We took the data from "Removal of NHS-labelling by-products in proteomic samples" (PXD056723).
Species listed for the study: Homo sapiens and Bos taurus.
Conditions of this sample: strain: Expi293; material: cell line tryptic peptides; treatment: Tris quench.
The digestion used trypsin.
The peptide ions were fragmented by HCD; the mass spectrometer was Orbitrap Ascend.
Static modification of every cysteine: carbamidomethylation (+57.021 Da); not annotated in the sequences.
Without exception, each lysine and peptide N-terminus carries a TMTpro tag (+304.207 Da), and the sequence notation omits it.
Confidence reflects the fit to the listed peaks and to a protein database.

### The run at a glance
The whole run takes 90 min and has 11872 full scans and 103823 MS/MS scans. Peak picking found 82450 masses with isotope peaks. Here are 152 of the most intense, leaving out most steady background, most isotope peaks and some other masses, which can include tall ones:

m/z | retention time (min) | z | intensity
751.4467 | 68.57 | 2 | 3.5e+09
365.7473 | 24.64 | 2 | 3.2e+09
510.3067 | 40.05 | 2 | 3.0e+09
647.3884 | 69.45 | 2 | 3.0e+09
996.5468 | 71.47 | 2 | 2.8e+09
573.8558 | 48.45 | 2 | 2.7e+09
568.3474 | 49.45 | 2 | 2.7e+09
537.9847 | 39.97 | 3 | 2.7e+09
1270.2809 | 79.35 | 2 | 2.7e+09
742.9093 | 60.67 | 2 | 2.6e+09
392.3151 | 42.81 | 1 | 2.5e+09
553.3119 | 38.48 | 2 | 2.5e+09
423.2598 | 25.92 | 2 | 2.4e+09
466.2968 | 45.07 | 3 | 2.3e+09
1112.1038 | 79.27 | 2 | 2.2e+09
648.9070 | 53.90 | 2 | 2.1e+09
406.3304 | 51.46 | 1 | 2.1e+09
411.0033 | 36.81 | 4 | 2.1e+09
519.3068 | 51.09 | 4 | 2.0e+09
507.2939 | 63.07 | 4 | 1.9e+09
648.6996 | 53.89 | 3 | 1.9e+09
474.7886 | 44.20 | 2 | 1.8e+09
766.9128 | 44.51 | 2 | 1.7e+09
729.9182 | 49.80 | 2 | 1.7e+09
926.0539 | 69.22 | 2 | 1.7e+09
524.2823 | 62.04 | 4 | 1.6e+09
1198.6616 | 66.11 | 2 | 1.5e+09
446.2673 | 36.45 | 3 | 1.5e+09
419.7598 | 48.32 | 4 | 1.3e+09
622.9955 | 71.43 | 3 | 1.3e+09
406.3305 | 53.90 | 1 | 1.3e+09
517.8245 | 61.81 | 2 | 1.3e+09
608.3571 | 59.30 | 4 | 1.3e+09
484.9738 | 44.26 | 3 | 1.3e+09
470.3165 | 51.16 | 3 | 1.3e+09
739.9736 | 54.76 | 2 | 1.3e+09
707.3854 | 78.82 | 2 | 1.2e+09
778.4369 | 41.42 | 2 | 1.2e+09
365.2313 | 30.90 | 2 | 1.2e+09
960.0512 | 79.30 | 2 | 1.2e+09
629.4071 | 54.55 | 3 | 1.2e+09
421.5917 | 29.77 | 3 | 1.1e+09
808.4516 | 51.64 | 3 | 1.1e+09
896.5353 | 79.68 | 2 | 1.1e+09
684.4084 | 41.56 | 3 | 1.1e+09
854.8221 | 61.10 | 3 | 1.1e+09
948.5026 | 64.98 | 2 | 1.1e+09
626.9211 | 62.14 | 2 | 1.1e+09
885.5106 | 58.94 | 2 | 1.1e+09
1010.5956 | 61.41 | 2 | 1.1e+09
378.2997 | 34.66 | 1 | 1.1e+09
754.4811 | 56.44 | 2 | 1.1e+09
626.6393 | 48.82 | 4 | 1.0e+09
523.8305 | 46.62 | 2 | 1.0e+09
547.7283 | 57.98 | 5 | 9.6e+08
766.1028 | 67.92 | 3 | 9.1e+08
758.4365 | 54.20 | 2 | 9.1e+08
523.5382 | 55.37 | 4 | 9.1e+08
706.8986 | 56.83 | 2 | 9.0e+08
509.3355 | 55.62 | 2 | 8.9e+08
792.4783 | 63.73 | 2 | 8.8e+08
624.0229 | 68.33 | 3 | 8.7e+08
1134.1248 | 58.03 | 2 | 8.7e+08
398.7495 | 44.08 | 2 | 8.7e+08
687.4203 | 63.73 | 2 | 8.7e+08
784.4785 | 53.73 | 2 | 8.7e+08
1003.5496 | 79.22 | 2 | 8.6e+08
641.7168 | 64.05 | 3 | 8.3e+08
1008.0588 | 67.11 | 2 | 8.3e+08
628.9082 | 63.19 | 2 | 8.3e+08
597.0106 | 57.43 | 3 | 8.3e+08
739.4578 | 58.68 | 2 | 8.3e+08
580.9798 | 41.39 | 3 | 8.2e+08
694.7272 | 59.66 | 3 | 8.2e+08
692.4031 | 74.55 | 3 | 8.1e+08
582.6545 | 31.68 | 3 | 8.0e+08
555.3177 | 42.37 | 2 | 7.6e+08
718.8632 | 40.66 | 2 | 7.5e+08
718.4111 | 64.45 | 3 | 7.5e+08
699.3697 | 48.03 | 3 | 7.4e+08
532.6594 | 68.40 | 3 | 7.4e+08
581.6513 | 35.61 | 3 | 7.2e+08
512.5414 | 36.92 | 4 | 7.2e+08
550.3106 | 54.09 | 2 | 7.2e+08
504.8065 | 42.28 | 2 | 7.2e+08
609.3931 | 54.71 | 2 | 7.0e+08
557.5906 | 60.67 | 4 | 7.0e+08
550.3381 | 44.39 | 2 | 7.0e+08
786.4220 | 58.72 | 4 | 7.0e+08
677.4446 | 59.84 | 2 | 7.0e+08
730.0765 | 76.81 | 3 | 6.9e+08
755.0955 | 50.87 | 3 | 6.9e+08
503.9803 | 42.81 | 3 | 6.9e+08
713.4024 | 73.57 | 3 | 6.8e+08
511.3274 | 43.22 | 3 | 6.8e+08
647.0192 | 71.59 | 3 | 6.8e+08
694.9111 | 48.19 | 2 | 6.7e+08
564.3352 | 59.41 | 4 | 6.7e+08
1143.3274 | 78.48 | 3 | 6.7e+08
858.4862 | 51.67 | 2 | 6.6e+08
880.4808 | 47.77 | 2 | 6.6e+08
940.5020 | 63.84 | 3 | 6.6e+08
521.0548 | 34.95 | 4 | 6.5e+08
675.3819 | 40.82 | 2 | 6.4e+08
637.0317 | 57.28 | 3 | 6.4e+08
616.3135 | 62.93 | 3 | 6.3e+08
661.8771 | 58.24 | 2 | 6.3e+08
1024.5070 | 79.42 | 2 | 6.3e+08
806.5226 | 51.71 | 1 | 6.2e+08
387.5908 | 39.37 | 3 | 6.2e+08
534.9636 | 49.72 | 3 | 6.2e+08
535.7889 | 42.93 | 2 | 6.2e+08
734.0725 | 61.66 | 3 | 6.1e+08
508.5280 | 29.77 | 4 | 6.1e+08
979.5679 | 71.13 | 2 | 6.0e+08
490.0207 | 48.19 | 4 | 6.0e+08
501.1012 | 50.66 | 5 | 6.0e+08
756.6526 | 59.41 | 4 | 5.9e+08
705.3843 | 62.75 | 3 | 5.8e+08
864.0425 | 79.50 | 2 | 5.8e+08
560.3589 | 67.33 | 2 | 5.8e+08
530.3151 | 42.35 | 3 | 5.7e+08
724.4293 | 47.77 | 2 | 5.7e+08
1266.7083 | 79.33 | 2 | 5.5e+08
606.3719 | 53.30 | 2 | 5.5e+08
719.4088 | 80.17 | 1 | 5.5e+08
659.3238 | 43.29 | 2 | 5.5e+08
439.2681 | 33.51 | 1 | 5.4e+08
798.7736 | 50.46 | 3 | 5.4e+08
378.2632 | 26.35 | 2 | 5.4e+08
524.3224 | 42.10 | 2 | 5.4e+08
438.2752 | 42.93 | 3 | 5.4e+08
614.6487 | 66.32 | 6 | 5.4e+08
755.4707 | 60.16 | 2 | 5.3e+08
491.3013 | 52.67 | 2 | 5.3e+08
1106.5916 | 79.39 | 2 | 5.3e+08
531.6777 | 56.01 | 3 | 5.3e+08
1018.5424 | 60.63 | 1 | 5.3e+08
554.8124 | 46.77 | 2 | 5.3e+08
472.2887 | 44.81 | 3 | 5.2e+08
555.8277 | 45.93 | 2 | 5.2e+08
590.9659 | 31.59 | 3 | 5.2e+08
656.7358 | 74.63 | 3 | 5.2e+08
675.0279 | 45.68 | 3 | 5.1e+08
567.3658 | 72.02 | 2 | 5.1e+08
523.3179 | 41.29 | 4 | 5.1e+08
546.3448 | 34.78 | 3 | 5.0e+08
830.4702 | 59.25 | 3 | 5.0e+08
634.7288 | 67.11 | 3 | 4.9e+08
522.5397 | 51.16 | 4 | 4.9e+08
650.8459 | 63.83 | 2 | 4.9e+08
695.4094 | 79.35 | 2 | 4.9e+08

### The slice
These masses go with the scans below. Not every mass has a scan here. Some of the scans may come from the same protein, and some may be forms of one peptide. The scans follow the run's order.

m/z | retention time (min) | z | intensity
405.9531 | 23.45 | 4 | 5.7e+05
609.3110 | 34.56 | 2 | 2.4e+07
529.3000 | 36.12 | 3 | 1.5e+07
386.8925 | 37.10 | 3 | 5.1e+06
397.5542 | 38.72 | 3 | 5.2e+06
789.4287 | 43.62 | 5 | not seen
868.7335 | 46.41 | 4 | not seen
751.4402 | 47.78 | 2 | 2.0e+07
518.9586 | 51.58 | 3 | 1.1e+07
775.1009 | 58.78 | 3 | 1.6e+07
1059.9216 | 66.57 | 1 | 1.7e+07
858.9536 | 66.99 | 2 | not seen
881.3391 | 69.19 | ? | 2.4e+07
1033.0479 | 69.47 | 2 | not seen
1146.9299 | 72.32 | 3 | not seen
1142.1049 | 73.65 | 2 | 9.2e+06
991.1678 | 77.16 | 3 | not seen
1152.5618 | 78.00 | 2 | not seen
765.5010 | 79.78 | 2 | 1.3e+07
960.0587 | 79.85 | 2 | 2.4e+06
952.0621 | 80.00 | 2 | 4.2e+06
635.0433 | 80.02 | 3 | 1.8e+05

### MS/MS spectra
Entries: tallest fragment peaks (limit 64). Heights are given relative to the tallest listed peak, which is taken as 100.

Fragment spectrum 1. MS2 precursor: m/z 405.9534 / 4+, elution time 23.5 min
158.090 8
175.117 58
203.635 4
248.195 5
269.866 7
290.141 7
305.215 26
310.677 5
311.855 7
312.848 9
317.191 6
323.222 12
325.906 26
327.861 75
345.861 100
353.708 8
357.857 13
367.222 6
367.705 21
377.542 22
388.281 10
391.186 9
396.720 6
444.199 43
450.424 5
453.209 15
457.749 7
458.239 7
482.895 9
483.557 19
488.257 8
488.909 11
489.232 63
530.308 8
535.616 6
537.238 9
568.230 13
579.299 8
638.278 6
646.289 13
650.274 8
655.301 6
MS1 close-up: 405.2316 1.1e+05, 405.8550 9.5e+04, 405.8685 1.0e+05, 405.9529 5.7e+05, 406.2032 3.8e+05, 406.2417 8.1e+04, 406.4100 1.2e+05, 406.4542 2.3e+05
Ion assignments:
| m/z | ion |
|---|---|
| 175.117 | y1 |
| 444.199 | y6^2 |
| 367.705 | b4^2 |
| 453.209 | y3 |
| 568.230 | y4 |
| 482.895 | b9^3 |
| 537.238 | y8^2 |
| 158.090 | y1-17 |
| 290.141 | y2 |
Candidate peptides:
- SRGEYRDYDR (prob. 0.99)
From: Serrate RNA effector molecule homolog (SRRT, Q9BXP5)

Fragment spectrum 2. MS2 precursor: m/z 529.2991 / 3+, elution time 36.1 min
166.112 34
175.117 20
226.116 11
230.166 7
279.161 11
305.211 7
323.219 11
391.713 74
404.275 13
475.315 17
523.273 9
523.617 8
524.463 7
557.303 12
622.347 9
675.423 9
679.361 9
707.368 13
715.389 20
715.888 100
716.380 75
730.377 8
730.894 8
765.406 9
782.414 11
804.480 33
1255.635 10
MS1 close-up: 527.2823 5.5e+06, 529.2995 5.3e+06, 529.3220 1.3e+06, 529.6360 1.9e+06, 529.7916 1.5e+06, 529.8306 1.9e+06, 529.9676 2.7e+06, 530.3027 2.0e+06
Ion assignments:
| m/z | ion |
|---|---|
| 391.713 | y6^2 |
| 166.112 | y2^2 |
| 804.480 | b5 |
| 175.117 | y1 |
| 475.315 | b2 |
| 404.275 | b1 |
| 557.303 | y4 |
| 279.161 | y4^2 |
| 226.116 | int PQ |
| 782.414 | y6 |
| 765.406 | y6-17 |
| 675.423 | b4 |
| 523.617 | parent-17^3 |
| 305.211 | whole tag |
Candidate peptides:
- VALSEPQPERR (prob. 0.99)
From: Serrate RNA effector molecule homolog (SRRT, Q9BXP5)

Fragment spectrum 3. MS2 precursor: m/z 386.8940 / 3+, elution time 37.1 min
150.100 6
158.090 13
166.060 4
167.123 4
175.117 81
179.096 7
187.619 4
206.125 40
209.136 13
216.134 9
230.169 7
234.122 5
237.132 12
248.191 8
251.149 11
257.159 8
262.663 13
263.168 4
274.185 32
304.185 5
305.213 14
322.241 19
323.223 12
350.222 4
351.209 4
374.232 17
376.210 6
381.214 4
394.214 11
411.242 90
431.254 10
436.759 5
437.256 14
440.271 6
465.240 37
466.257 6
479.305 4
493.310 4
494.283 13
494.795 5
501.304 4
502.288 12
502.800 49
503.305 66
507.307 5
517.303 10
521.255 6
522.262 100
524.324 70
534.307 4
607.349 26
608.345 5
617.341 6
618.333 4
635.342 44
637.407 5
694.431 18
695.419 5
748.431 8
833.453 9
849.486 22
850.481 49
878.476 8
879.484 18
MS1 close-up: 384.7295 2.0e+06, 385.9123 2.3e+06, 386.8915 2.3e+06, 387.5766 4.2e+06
Ion assignments:
| m/z | ion |
|---|---|
| 522.262 | b2 |
| 411.242 | y3 |
| 175.117 | y1 |
| 524.324 | y4 |
| 635.342 | b3 |
| 206.125 | y3^2 |
| 465.240 | b1 |
| 274.185 | y2 |
| 607.349 | a3 |
| 694.431 | y6 |
| 305.213 | whole tag |
| 209.136 | int HV-28 |
| 158.090 | y1-17 |
| 262.663 | y4^2 |
| 237.132 | int HV |
| 251.149 | int IH |
| 394.214 | y3-17 |
| 748.431 | b4 |
| 257.159 | y2-17 |
| 617.341 | b3-18 |
| 637.407 | y5 |
| 381.214 | parent-17^3 |
Candidate peptides:
- CGIIHVR (prob. 0.99)
From: Serrate RNA effector molecule homolog (SRRT, Q9BXP5)

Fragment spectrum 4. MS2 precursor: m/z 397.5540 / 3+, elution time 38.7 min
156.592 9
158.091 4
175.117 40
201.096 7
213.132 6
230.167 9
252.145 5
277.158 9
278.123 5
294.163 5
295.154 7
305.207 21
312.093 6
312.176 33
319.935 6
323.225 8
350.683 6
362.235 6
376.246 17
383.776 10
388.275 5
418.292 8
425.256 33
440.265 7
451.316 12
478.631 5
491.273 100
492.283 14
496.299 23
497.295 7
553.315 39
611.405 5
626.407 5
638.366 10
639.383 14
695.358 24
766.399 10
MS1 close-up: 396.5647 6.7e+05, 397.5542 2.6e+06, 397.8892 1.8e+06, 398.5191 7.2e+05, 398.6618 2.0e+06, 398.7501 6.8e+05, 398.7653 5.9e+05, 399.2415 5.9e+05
Ion assignments:
| m/z | ion |
|---|---|
| 491.273 | b2 |
| 175.117 | y1 |
| 553.315 | y5 |
| 425.256 | y3 |
| 312.176 | y2 |
| 695.358 | b4 |
| 496.299 | y4 |
| 376.246 | b1 |
| 766.399 | b5 |
| 156.592 | y2^2 |
| 277.158 | y5^2 |
| 295.154 | y2-17 |
| 213.132 | y3^2 |
| 294.163 | y2-18 |
| 158.091 | y1-17 |
Candidate peptides:
- ADFGALHR (prob. 0.99)
From: Threonine--tRNA ligase, mitochondrial (TARS2, Q9BW92)

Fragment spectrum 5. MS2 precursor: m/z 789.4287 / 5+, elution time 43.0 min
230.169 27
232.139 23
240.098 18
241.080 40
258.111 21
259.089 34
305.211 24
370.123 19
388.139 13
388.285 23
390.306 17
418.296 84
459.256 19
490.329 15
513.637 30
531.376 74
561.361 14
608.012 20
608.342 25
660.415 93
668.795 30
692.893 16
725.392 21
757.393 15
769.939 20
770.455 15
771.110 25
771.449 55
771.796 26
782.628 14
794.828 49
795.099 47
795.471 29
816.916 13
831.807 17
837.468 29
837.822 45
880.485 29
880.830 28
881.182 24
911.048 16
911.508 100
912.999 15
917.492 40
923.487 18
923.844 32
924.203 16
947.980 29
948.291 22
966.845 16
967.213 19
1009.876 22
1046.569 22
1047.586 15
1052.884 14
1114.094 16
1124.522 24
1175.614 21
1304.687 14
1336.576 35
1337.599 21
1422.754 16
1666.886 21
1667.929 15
Ion assignments:
| m/z | ion |
|---|---|
| 911.508 | y11^2 |
| 660.415 | b3 |
| 418.296 | b1 |
| 531.376 | b2 |
| 771.449 | b4-17 |
| 513.637 | y8^3 |
| 880.485 | y16^3 |
| 837.468 | y15^3 |
| 608.342 | y11^3+i |
| 771.110 | y13^3 |
| 305.211 | whole tag |
| 232.139 | y2 |
| 1046.569 | b6 |
| 1175.614 | b7 |
| 769.939 | y8^2 |
| 608.012 | y11^3 |
| 390.306 | a1 |
| 770.455 | b4-18 |
| 1667.929 | y9 |
| 561.361 | int AGK |
Candidate peptides:
- ILEQEEEEEQAGKPGEPSKKEEGR (prob. 0.90)
From: Serrate RNA effector molecule homolog (SRRT, Q9BXP5)

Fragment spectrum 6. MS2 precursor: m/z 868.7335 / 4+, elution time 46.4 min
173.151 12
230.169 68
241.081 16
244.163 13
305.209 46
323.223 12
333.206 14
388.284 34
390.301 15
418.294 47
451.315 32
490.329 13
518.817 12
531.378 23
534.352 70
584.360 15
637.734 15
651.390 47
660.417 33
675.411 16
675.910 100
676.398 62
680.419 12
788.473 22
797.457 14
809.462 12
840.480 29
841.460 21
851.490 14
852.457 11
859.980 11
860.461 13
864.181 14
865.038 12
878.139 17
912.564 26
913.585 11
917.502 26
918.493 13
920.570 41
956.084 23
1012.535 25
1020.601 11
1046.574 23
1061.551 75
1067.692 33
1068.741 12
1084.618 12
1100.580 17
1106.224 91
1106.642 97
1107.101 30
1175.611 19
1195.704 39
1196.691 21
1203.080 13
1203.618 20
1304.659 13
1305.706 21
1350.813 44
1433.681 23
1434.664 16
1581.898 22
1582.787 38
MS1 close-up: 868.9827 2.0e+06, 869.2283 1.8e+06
Compared with scan 5, this peptide measures about 471.20 Da lighter. Shared peaks include that scan's b1, b2, b3, b6 and b7. Moved by the same mass, divided by the ion's charge: scan 5's y11^2 to 675.910 (y7^2 here).
Ion assignments:
| m/z | ion |
|---|---|
| 675.910 | y7^2 |
| 1061.551 | b13^2 |
| 534.352 | y4^2 |
| 418.294 | b1 |
| 305.209 | whole tag |
| 1350.813 | y7 |
| 920.570 | y9^2 |
| 660.417 | b3 |
| 1067.692 | y4 |
| 451.315 | y1 |
| 917.502 | b5 |
| 1046.574 | b6 |
| 1433.681 | b9 |
| 531.378 | b2 |
| 956.084 | y10^2 |
| 788.473 | b4 |
| 1175.611 | b7 |
| 637.734 | y10^3 |
| 390.301 | a1 |
| 1304.659 | b8 |
| 680.419 | y11^3 |
| 809.462 | y14^3 |
| 1084.618 | y12^2 |
| 852.457 | y15^3 |
Candidate peptides:
- ILEQEEEEEQAGKPGEPSKK (prob. 0.99)
From: Serrate RNA effector molecule homolog (SRRT, Q9BXP5)

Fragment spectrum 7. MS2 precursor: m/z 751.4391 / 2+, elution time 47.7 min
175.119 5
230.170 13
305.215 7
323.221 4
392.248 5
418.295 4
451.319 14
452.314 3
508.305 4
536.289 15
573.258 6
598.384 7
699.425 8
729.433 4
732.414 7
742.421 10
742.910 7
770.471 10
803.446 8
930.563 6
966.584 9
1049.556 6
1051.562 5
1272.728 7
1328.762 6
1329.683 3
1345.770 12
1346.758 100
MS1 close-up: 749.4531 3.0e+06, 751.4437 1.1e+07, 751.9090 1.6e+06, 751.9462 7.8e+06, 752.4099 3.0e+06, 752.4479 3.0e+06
Ion assignments:
| m/z | ion |
|---|---|
| 536.289 | b3 |
| 451.319 | y1 |
| 742.421 | parent-18^2 |
| 770.471 | y4 |
| 966.584 | y6 |
| 699.425 | y3 |
| 803.446 | b6 |
| 598.384 | y2 |
| 732.414 | b5 |
| 1051.562 | b8 |
| 392.248 | b1 |
| 508.305 | a3 |
Candidate peptides:
- SGSPVATFK (prob. 0.99)
From: Glutamate-rich WD repeat-containing protein 1 (GRWD1, Q9BQ67)

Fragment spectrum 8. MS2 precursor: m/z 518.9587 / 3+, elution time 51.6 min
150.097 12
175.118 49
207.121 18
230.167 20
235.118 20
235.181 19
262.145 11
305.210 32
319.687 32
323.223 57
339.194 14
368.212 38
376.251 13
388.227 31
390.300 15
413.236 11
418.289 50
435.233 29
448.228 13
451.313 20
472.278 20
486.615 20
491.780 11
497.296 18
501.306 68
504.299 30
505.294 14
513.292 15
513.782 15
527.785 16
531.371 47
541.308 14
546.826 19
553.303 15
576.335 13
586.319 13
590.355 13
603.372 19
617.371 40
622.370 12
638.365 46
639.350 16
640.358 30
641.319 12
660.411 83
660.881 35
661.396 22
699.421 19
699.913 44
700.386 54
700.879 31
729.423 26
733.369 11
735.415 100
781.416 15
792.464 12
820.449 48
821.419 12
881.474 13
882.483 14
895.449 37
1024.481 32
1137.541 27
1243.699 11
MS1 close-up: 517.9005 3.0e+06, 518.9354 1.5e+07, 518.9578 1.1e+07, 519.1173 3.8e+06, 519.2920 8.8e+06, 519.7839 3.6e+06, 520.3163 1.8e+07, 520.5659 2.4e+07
Ion assignments:
| m/z | ion |
|---|---|
| 735.415 | y6 |
| 660.411 | b3 |
| 501.306 | y4 |
| 418.289 | b1 |
| 175.118 | y1 |
| 820.449 | b4 |
| 531.371 | b2 |
| 638.365 | y5 |
| 368.212 | y6^2 |
| 895.449 | y7 |
| 305.210 | whole tag |
| 319.687 | y5^2 |
| 1024.481 | y8 |
| 388.227 | y3 |
| 527.785 | b6^2 |
| 390.300 | a1 |
| 448.228 | y7^2 |
Candidate peptides:
- LLECPHLNVR (prob. 0.99)
From: Importin-4 (IPO4, Q8TEX9)

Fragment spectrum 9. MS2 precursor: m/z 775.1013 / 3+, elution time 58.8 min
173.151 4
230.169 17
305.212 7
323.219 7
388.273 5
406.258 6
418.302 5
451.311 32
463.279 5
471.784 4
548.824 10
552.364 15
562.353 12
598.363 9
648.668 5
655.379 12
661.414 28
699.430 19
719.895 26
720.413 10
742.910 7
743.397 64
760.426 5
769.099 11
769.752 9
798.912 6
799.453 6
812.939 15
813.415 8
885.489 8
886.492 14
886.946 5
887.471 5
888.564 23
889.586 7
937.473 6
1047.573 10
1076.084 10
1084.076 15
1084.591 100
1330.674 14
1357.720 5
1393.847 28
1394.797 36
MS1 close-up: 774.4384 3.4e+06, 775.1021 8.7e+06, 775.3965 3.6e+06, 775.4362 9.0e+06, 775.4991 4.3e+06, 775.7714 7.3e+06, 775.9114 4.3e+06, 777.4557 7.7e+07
Ion assignments:
| m/z | ion |
|---|---|
| 451.311 | y1 |
| 719.895 | b7^2 |
| 699.430 | y3 |
| 812.939 | b8^2 |
| 552.364 | y2 |
| 655.379 | b6^2 |
| 769.099 | parent-18^3 |
| 548.824 | b4^2 |
| 598.363 | b5^2 |
| 305.212 | whole tag |
| 406.258 | b1 |
Candidate peptides:
- TKEEVNEWFTK (prob. 0.99)
From: mRNA turnover protein 4 homolog (MRTO4, Q9UKD2)

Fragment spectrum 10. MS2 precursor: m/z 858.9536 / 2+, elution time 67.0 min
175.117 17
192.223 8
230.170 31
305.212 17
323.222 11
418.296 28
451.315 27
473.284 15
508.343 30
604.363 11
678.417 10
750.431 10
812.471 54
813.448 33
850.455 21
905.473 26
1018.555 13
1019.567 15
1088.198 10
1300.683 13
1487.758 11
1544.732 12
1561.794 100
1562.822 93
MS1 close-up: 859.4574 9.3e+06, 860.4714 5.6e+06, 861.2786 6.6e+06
Ion assignments:
| m/z | ion |
|---|---|
| 812.471 | y7 |
| 418.296 | b1 |
| 905.473 | b5 |
| 850.455 | parent-17^2 |
| 175.117 | y1 |
| 473.284 | y4 |
| 1019.567 | b6+i |
| 1018.555 | b6 |
| 604.363 | b3 |
Candidate peptides:
- LGEWDLPEAVQR (prob. 0.99)
From: Threonine--tRNA ligase, mitochondrial (TARS2, Q9BW92)

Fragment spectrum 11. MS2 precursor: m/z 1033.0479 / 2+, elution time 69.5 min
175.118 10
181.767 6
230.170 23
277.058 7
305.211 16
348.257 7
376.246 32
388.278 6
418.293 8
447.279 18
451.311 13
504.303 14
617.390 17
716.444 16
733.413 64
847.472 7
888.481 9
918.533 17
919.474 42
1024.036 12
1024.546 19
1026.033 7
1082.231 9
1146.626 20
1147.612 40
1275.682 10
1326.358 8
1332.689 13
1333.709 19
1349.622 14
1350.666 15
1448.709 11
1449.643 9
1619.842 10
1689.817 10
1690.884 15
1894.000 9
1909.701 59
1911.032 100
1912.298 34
Ion assignments:
| m/z | ion |
|---|---|
| 733.413 | y7 |
| 919.474 | y9 |
| 1147.612 | y11 |
| 376.246 | b1 |
| 1146.626 | b9 |
| 1024.546 | parent-17^2 |
| 447.279 | b2 |
| 617.390 | b4 |
| 918.533 | b7 |
| 305.211 | whole tag |
| 1690.884 | b15 |
| 1349.622 | y13 |
| 504.303 | b3 |
| 1332.689 | b11 |
| 1024.036 | parent-18^2 |
| 1448.709 | y14 |
| 175.118 | y1 |
| 348.257 | a1 |
Candidate peptides:
- AAGLVSDLDADSGLTLSR (prob. 0.90)
From: Threonine--tRNA ligase, mitochondrial (TARS2, Q9BW92)

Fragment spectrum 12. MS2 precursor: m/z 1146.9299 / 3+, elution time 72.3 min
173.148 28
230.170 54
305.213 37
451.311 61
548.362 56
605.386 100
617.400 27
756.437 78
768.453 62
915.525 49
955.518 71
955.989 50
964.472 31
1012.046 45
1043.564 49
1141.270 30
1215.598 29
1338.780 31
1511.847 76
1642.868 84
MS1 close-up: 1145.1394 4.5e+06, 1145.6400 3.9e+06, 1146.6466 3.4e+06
Ion assignments:
| m/z | ion |
|---|---|
| 605.386 | y3 |
| 756.437 | b8^2 |
| 1511.847 | b8 |
| 955.518 | b11^2 |
| 768.453 | y4 |
| 451.311 | y1 |
| 548.362 | y2 |
| 915.525 | y5 |
| 1043.564 | y7 |
| 1012.046 | b12^2 |
| 305.213 | whole tag |
| 964.472 | y15^2 |
| 1141.270 | parent-17^3 |
| 617.400 | b3 |
Candidate peptides:
- QALKEFGEPWDLNSGDGAFYGPK (prob. 0.90)
From: Threonine--tRNA ligase, mitochondrial (TARS2, Q9BW92)

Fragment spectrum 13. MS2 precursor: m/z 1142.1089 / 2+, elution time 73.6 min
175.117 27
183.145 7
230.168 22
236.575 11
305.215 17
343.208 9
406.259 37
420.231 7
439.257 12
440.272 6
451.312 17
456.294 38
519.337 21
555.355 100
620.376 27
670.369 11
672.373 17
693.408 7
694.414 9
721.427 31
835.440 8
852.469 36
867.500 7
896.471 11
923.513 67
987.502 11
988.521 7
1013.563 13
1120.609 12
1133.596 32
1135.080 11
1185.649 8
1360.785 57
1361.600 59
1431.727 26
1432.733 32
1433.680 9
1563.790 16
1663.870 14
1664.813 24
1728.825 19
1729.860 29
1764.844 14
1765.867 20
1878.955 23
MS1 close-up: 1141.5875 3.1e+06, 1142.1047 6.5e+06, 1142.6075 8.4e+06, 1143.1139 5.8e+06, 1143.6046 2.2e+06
Ion assignments:
| m/z | ion |
|---|---|
| 555.355 | y5 |
| 923.513 | b6 |
| 456.294 | y4 |
| 406.259 | b1 |
| 852.469 | b5 |
| 1432.733 | y13+i |
| 1133.596 | parent-17^2 |
| 721.427 | b4 |
| 175.117 | y1 |
| 620.376 | b3 |
| 1431.727 | y13 |
| 519.337 | b2 |
| 1728.825 | b13 |
| 1764.844 | y16 |
| 439.257 | y4-17 |
| 670.369 | y6 |
| 987.502 | y9 |
Candidate peptides:
- TLTTMAPYLSTEDVPLAR (prob. 0.99)
From: Importin-4 (IPO4, Q8TEX9)

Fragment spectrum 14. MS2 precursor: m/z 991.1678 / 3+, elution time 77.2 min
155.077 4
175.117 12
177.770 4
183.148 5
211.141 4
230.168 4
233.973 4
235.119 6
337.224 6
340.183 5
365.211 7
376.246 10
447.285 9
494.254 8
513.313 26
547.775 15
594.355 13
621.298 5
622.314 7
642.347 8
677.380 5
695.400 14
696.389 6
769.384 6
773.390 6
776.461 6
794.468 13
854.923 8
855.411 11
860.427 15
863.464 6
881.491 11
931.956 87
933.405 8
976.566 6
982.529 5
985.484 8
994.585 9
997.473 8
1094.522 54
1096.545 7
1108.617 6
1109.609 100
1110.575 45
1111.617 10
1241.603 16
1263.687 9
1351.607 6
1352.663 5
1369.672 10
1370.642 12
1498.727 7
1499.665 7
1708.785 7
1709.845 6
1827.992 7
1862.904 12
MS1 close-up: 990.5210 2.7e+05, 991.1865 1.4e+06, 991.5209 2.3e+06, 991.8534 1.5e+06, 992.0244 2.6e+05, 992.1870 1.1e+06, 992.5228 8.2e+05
Ion assignments:
| m/z | ion |
|---|---|
| 1109.609 | b8 |
| 931.956 | y16^2 |
| 1094.522 | y9 |
| 513.313 | y4 |
| 1241.603 | y10 |
| 860.427 | y7 |
| 547.775 | y9^2 |
| 695.400 | b4 |
| 594.355 | b3 |
| 794.468 | b5 |
| 1862.904 | y16 |
| 175.117 | y1 |
| 881.491 | b6 |
| 1369.672 | y11 |
| 376.246 | b1 |
| 447.285 | b2 |
| 1263.687 | b10 |
| 994.585 | b7 |
| 985.484 | parent-17^3 |
| 642.347 | y5 |
| 854.923 | y14^2 |
| 997.473 | y8 |
| 1498.727 | y12 |
| 622.314 | int PGPLEQ |
| 773.390 | y6 |
| 776.461 | b5-18 |
| 976.566 | b7-18 |
| 235.119 | int PH |
| 621.298 | y10^2 |
| 183.148 | int PL-28 |
| 1352.663 | y11-17 |
| 340.183 | int PLE |
| 677.380 | b4-18 |
| 211.141 | int PL |
Candidate peptides:
- AAFTVSLDPGPLEQFPHSMEPQLR (prob. 0.99)
From: mRNA turnover protein 4 homolog (MRTO4, Q9UKD2)

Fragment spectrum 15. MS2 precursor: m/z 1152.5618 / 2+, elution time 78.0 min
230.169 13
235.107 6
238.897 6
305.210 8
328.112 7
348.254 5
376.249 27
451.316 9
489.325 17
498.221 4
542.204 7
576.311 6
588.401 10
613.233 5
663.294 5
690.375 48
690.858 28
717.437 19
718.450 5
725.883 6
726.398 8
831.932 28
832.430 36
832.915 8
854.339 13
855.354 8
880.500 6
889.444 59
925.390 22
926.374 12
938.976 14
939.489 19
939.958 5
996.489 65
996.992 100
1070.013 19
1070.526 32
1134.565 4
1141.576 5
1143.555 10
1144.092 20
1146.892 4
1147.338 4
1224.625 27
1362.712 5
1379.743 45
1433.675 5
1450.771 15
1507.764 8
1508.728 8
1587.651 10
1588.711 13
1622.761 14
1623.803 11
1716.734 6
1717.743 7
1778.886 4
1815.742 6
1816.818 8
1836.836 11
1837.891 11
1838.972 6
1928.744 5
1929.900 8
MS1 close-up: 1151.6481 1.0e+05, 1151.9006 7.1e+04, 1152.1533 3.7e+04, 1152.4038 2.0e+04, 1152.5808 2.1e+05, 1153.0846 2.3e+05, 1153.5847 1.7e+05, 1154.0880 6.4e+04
Ion assignments:
| m/z | ion |
|---|---|
| 996.992 | b15^2+i |
| 996.489 | b15^2 |
| 889.444 | b13^2 |
| 690.375 | b9^2 |
| 1379.743 | b9 |
| 832.430 | b12^2+i |
| 831.932 | b12^2 |
| 376.249 | b1 |
| 925.390 | y8 |
| 1070.013 | b16^2 |
| 717.437 | b4 |
| 489.325 | b2 |
| 1450.771 | b10 |
| 938.976 | b14^2 |
| 854.339 | y7 |
| 1143.555 | parent-18^2 |
| 588.401 | b3 |
| 305.210 | whole tag |
| 1717.743 | y14+i |
| 328.112 | int PDD |
| 542.204 | int PDDVD |
| 725.883 | b10^2 |
| 880.500 | b5 |
| 1716.734 | y14 |
| 1362.712 | b9-17 |
| 348.254 | a1 |
Candidate peptides:
- AIVEYRDLDAPDDVDFF (prob. 0.99)
From: Serrate RNA effector molecule homolog (SRRT, Q9BXP5)

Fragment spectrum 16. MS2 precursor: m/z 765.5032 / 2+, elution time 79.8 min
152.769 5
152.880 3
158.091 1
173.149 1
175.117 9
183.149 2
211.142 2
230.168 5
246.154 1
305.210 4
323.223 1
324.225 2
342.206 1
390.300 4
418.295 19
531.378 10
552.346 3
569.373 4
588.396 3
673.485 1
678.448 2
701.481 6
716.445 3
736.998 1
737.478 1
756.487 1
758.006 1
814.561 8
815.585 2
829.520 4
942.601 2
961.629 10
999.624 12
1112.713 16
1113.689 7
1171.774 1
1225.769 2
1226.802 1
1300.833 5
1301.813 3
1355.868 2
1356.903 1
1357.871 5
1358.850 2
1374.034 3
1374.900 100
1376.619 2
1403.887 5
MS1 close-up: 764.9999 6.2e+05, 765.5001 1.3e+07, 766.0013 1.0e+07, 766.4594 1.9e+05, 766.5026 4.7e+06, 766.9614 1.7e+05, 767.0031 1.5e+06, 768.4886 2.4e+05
Ion assignments:
| m/z | ion |
|---|---|
| 418.295 | b1 |
| 1112.713 | y10 |
| 999.624 | y9 |
| 531.378 | b2 |
| 961.629 | b6 |
| 175.117 | y1 |
| 814.561 | b5 |
| 701.481 | b4 |
| 390.300 | a1 |
| 569.373 | y5 |
| 829.520 | y7 |
| 305.210 | whole tag |
| 588.396 | b3 |
| 716.445 | y6 |
| 552.346 | y5-17 |
| 183.149 | int PL-28 |
| 942.601 | y8 |
| 211.142 | int PL |
| 324.225 | int PLL |
| 1355.868 | b10 |
| 246.154 | y2 |
| 342.206 | y3-17 |
| 1171.774 | b8 |
| 756.487 | parent-18^2 |
| 158.091 | y1-17 |
| 673.485 | a4 |
Candidate peptides:
- LLGLLFPLLAR (prob. 0.99)
From: Importin-4 (IPO4, Q8TEX9)

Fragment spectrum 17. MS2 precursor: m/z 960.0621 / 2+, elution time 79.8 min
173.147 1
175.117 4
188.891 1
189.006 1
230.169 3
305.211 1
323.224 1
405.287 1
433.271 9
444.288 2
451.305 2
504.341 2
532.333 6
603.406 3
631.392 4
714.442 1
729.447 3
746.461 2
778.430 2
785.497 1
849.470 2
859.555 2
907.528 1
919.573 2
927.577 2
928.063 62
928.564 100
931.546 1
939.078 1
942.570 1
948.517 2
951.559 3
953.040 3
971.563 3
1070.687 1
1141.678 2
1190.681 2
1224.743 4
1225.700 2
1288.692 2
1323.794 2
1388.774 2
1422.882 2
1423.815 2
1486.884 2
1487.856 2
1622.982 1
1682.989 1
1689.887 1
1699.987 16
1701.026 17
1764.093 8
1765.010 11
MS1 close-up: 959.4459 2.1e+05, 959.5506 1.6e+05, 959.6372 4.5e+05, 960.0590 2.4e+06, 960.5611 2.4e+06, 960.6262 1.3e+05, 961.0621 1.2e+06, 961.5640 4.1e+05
Ion assignments:
| m/z | ion |
|---|---|
| 928.564 | parent-64^2+i |
| 928.063 | parent-64^2 |
| 433.271 | b1 |
| 532.333 | b2 |
| 631.392 | b3 |
| 175.117 | y1 |
| 729.447 | y7 |
| 951.559 | parent-17^2 |
| 971.563 | y9 |
| 603.406 | a3 |
| 1141.678 | y11 |
| 778.430 | b4 |
| 504.341 | a2 |
| 1190.681 | b8 |
| 1288.692 | y12 |
| 849.470 | b5 |
| 444.288 | y4 |
| 305.211 | whole tag |
| 714.442 | b4-64 |
Candidate peptides:
- QVVM[+15.9949]AVLEALTGVLR (prob. 0.90)
From: Importin-4 (IPO4, Q8TEX9)

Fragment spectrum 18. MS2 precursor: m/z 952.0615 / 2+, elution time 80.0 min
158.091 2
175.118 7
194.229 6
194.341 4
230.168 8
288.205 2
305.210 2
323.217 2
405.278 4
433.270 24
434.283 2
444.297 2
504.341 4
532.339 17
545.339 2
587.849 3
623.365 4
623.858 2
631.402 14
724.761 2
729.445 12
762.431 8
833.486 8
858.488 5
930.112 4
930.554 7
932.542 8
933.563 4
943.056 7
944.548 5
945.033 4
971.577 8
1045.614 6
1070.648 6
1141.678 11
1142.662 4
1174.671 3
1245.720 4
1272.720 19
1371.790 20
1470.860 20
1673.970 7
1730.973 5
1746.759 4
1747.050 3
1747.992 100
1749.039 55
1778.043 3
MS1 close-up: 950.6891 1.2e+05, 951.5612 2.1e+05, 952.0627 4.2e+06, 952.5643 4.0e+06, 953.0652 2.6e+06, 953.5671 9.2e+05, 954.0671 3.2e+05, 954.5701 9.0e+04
Against scan 17, the neutral mass is about 16.00 Da lighter. Recurring here: that scan's b1, b2, b3, y1, y4, y7, y9 and y11. Shifted by that mass: scan 17's b4 to 762.431, b5 to 833.486, b8 to 1174.671.
Ion assignments:
| m/z | ion |
|---|---|
| 433.270 | b1 |
| 1371.790 | y13 |
| 1470.860 | y14 |
| 1272.720 | y12 |
| 532.339 | b2 |
| 631.402 | b3 |
| 729.445 | y7 |
| 1141.678 | y11 |
| 762.431 | b4 |
| 971.577 | y9 |
| 833.486 | b5 |
| 932.542 | b6 |
| 175.118 | y1 |
| 943.056 | parent-18^2 |
| 1070.648 | y10 |
| 1045.614 | b7 |
| 858.488 | y8 |
| 1245.720 | b9 |
| 504.341 | a2 |
| 405.278 | a1 |
| 1174.671 | b8 |
| 305.210 | whole tag |
| 444.297 | y4 |
| 545.339 | y5 |
| 288.205 | y2 |
| 158.091 | y1-17 |
Candidate peptides:
- QVVMAVLEALTGVLR (prob. 0.99)
From: Importin-4 (IPO4, Q8TEX9)

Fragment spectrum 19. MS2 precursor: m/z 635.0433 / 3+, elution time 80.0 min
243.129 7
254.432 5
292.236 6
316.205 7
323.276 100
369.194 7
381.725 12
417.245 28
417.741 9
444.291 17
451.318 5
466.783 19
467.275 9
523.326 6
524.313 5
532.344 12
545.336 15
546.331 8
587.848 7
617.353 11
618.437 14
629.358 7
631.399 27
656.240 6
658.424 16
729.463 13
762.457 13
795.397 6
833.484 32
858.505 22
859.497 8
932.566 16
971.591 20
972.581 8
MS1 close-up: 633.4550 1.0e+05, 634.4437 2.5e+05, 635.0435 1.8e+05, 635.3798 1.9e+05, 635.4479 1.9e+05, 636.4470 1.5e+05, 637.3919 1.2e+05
Same neutral mass as scan 18, in a different charge state and at about the same time. Recurring here: that scan's b2, b3, b5, y4, y5, y8 and y9.
Ion assignments:
| m/z | ion |
|---|---|
| 833.484 | b5 |
| 631.399 | b3 |
| 858.505 | y8 |
| 971.591 | y9 |
| 444.291 | y4 |
| 658.424 | y6 |
| 932.566 | b6 |
| 545.336 | y5 |
| 762.457 | b4 |
| 729.463 | y7 |
| 532.344 | b2 |
Candidate peptides:
- QVVMAVLEALTGVLR (prob. 0.99)
From: Importin-4 (IPO4, Q8TEX9)

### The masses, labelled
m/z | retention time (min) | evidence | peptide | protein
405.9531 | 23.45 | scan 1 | SRGEYRDYDR | SRRT
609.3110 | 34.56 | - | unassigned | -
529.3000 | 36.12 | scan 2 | VALSEPQPERR | SRRT
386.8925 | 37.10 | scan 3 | CGIIHVR | SRRT
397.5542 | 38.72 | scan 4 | ADFGALHR | TARS2
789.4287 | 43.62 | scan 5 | ILEQEEEEEQAGKPGEPSKKEEGR | SRRT
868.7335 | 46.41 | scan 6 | ILEQEEEEEQAGKPGEPSKK | SRRT
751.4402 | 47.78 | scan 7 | SGSPVATFK | GRWD1
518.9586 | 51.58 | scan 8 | LLECPHLNVR | IPO4
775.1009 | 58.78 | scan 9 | TKEEVNEWFTK | MRTO4
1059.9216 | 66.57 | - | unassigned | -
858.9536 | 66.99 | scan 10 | LGEWDLPEAVQR | TARS2
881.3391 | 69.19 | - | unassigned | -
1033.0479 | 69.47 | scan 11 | AAGLVSDLDADSGLTLSR | TARS2
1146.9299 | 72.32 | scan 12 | QALKEFGEPWDLNSGDGAFYGPK | TARS2
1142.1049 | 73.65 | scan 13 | TLTTMAPYLSTEDVPLAR | IPO4
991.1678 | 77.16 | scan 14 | AAFTVSLDPGPLEQFPHSMEPQLR | MRTO4
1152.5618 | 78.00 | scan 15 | AIVEYRDLDAPDDVDFF | SRRT
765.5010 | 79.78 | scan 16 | LLGLLFPLLAR | IPO4
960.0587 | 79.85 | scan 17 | QVVM[+15.9949]AVLEALTGVLR | IPO4
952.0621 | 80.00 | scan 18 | QVVMAVLEALTGVLR | IPO4
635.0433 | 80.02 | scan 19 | QVVMAVLEALTGVLR | IPO4

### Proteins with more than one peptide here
- Scans 1, 2, 3, 5, 6 and 15: 6 peptides of Serrate RNA effector molecule homolog (SRRT, Q9BXP5). These scans cover residues 51-60, 267-290, 450-460, 640-646 and 860-876 of its 876 residues.
- Scans 4, 10, 11 and 12: 4 peptides of Threonine--tRNA ligase, mitochondrial (TARS2, Q9BW92). These scans cover residues 431-438, 517-539, 638-655 and 691-702 of its 718 residues.
- Scans 8, 13, 16, 17, 18 and 19: 4 peptides of Importin-4 (IPO4, Q8TEX9). These scans cover residues 183-200, 705-714, 766-780 and 941-951 of its 1081 residues.
- Scans 9 and 14: 2 peptides of mRNA turnover protein 4 homolog (MRTO4, Q9UKD2). These scans cover residues 108-118 and 131-154 of its 239 residues.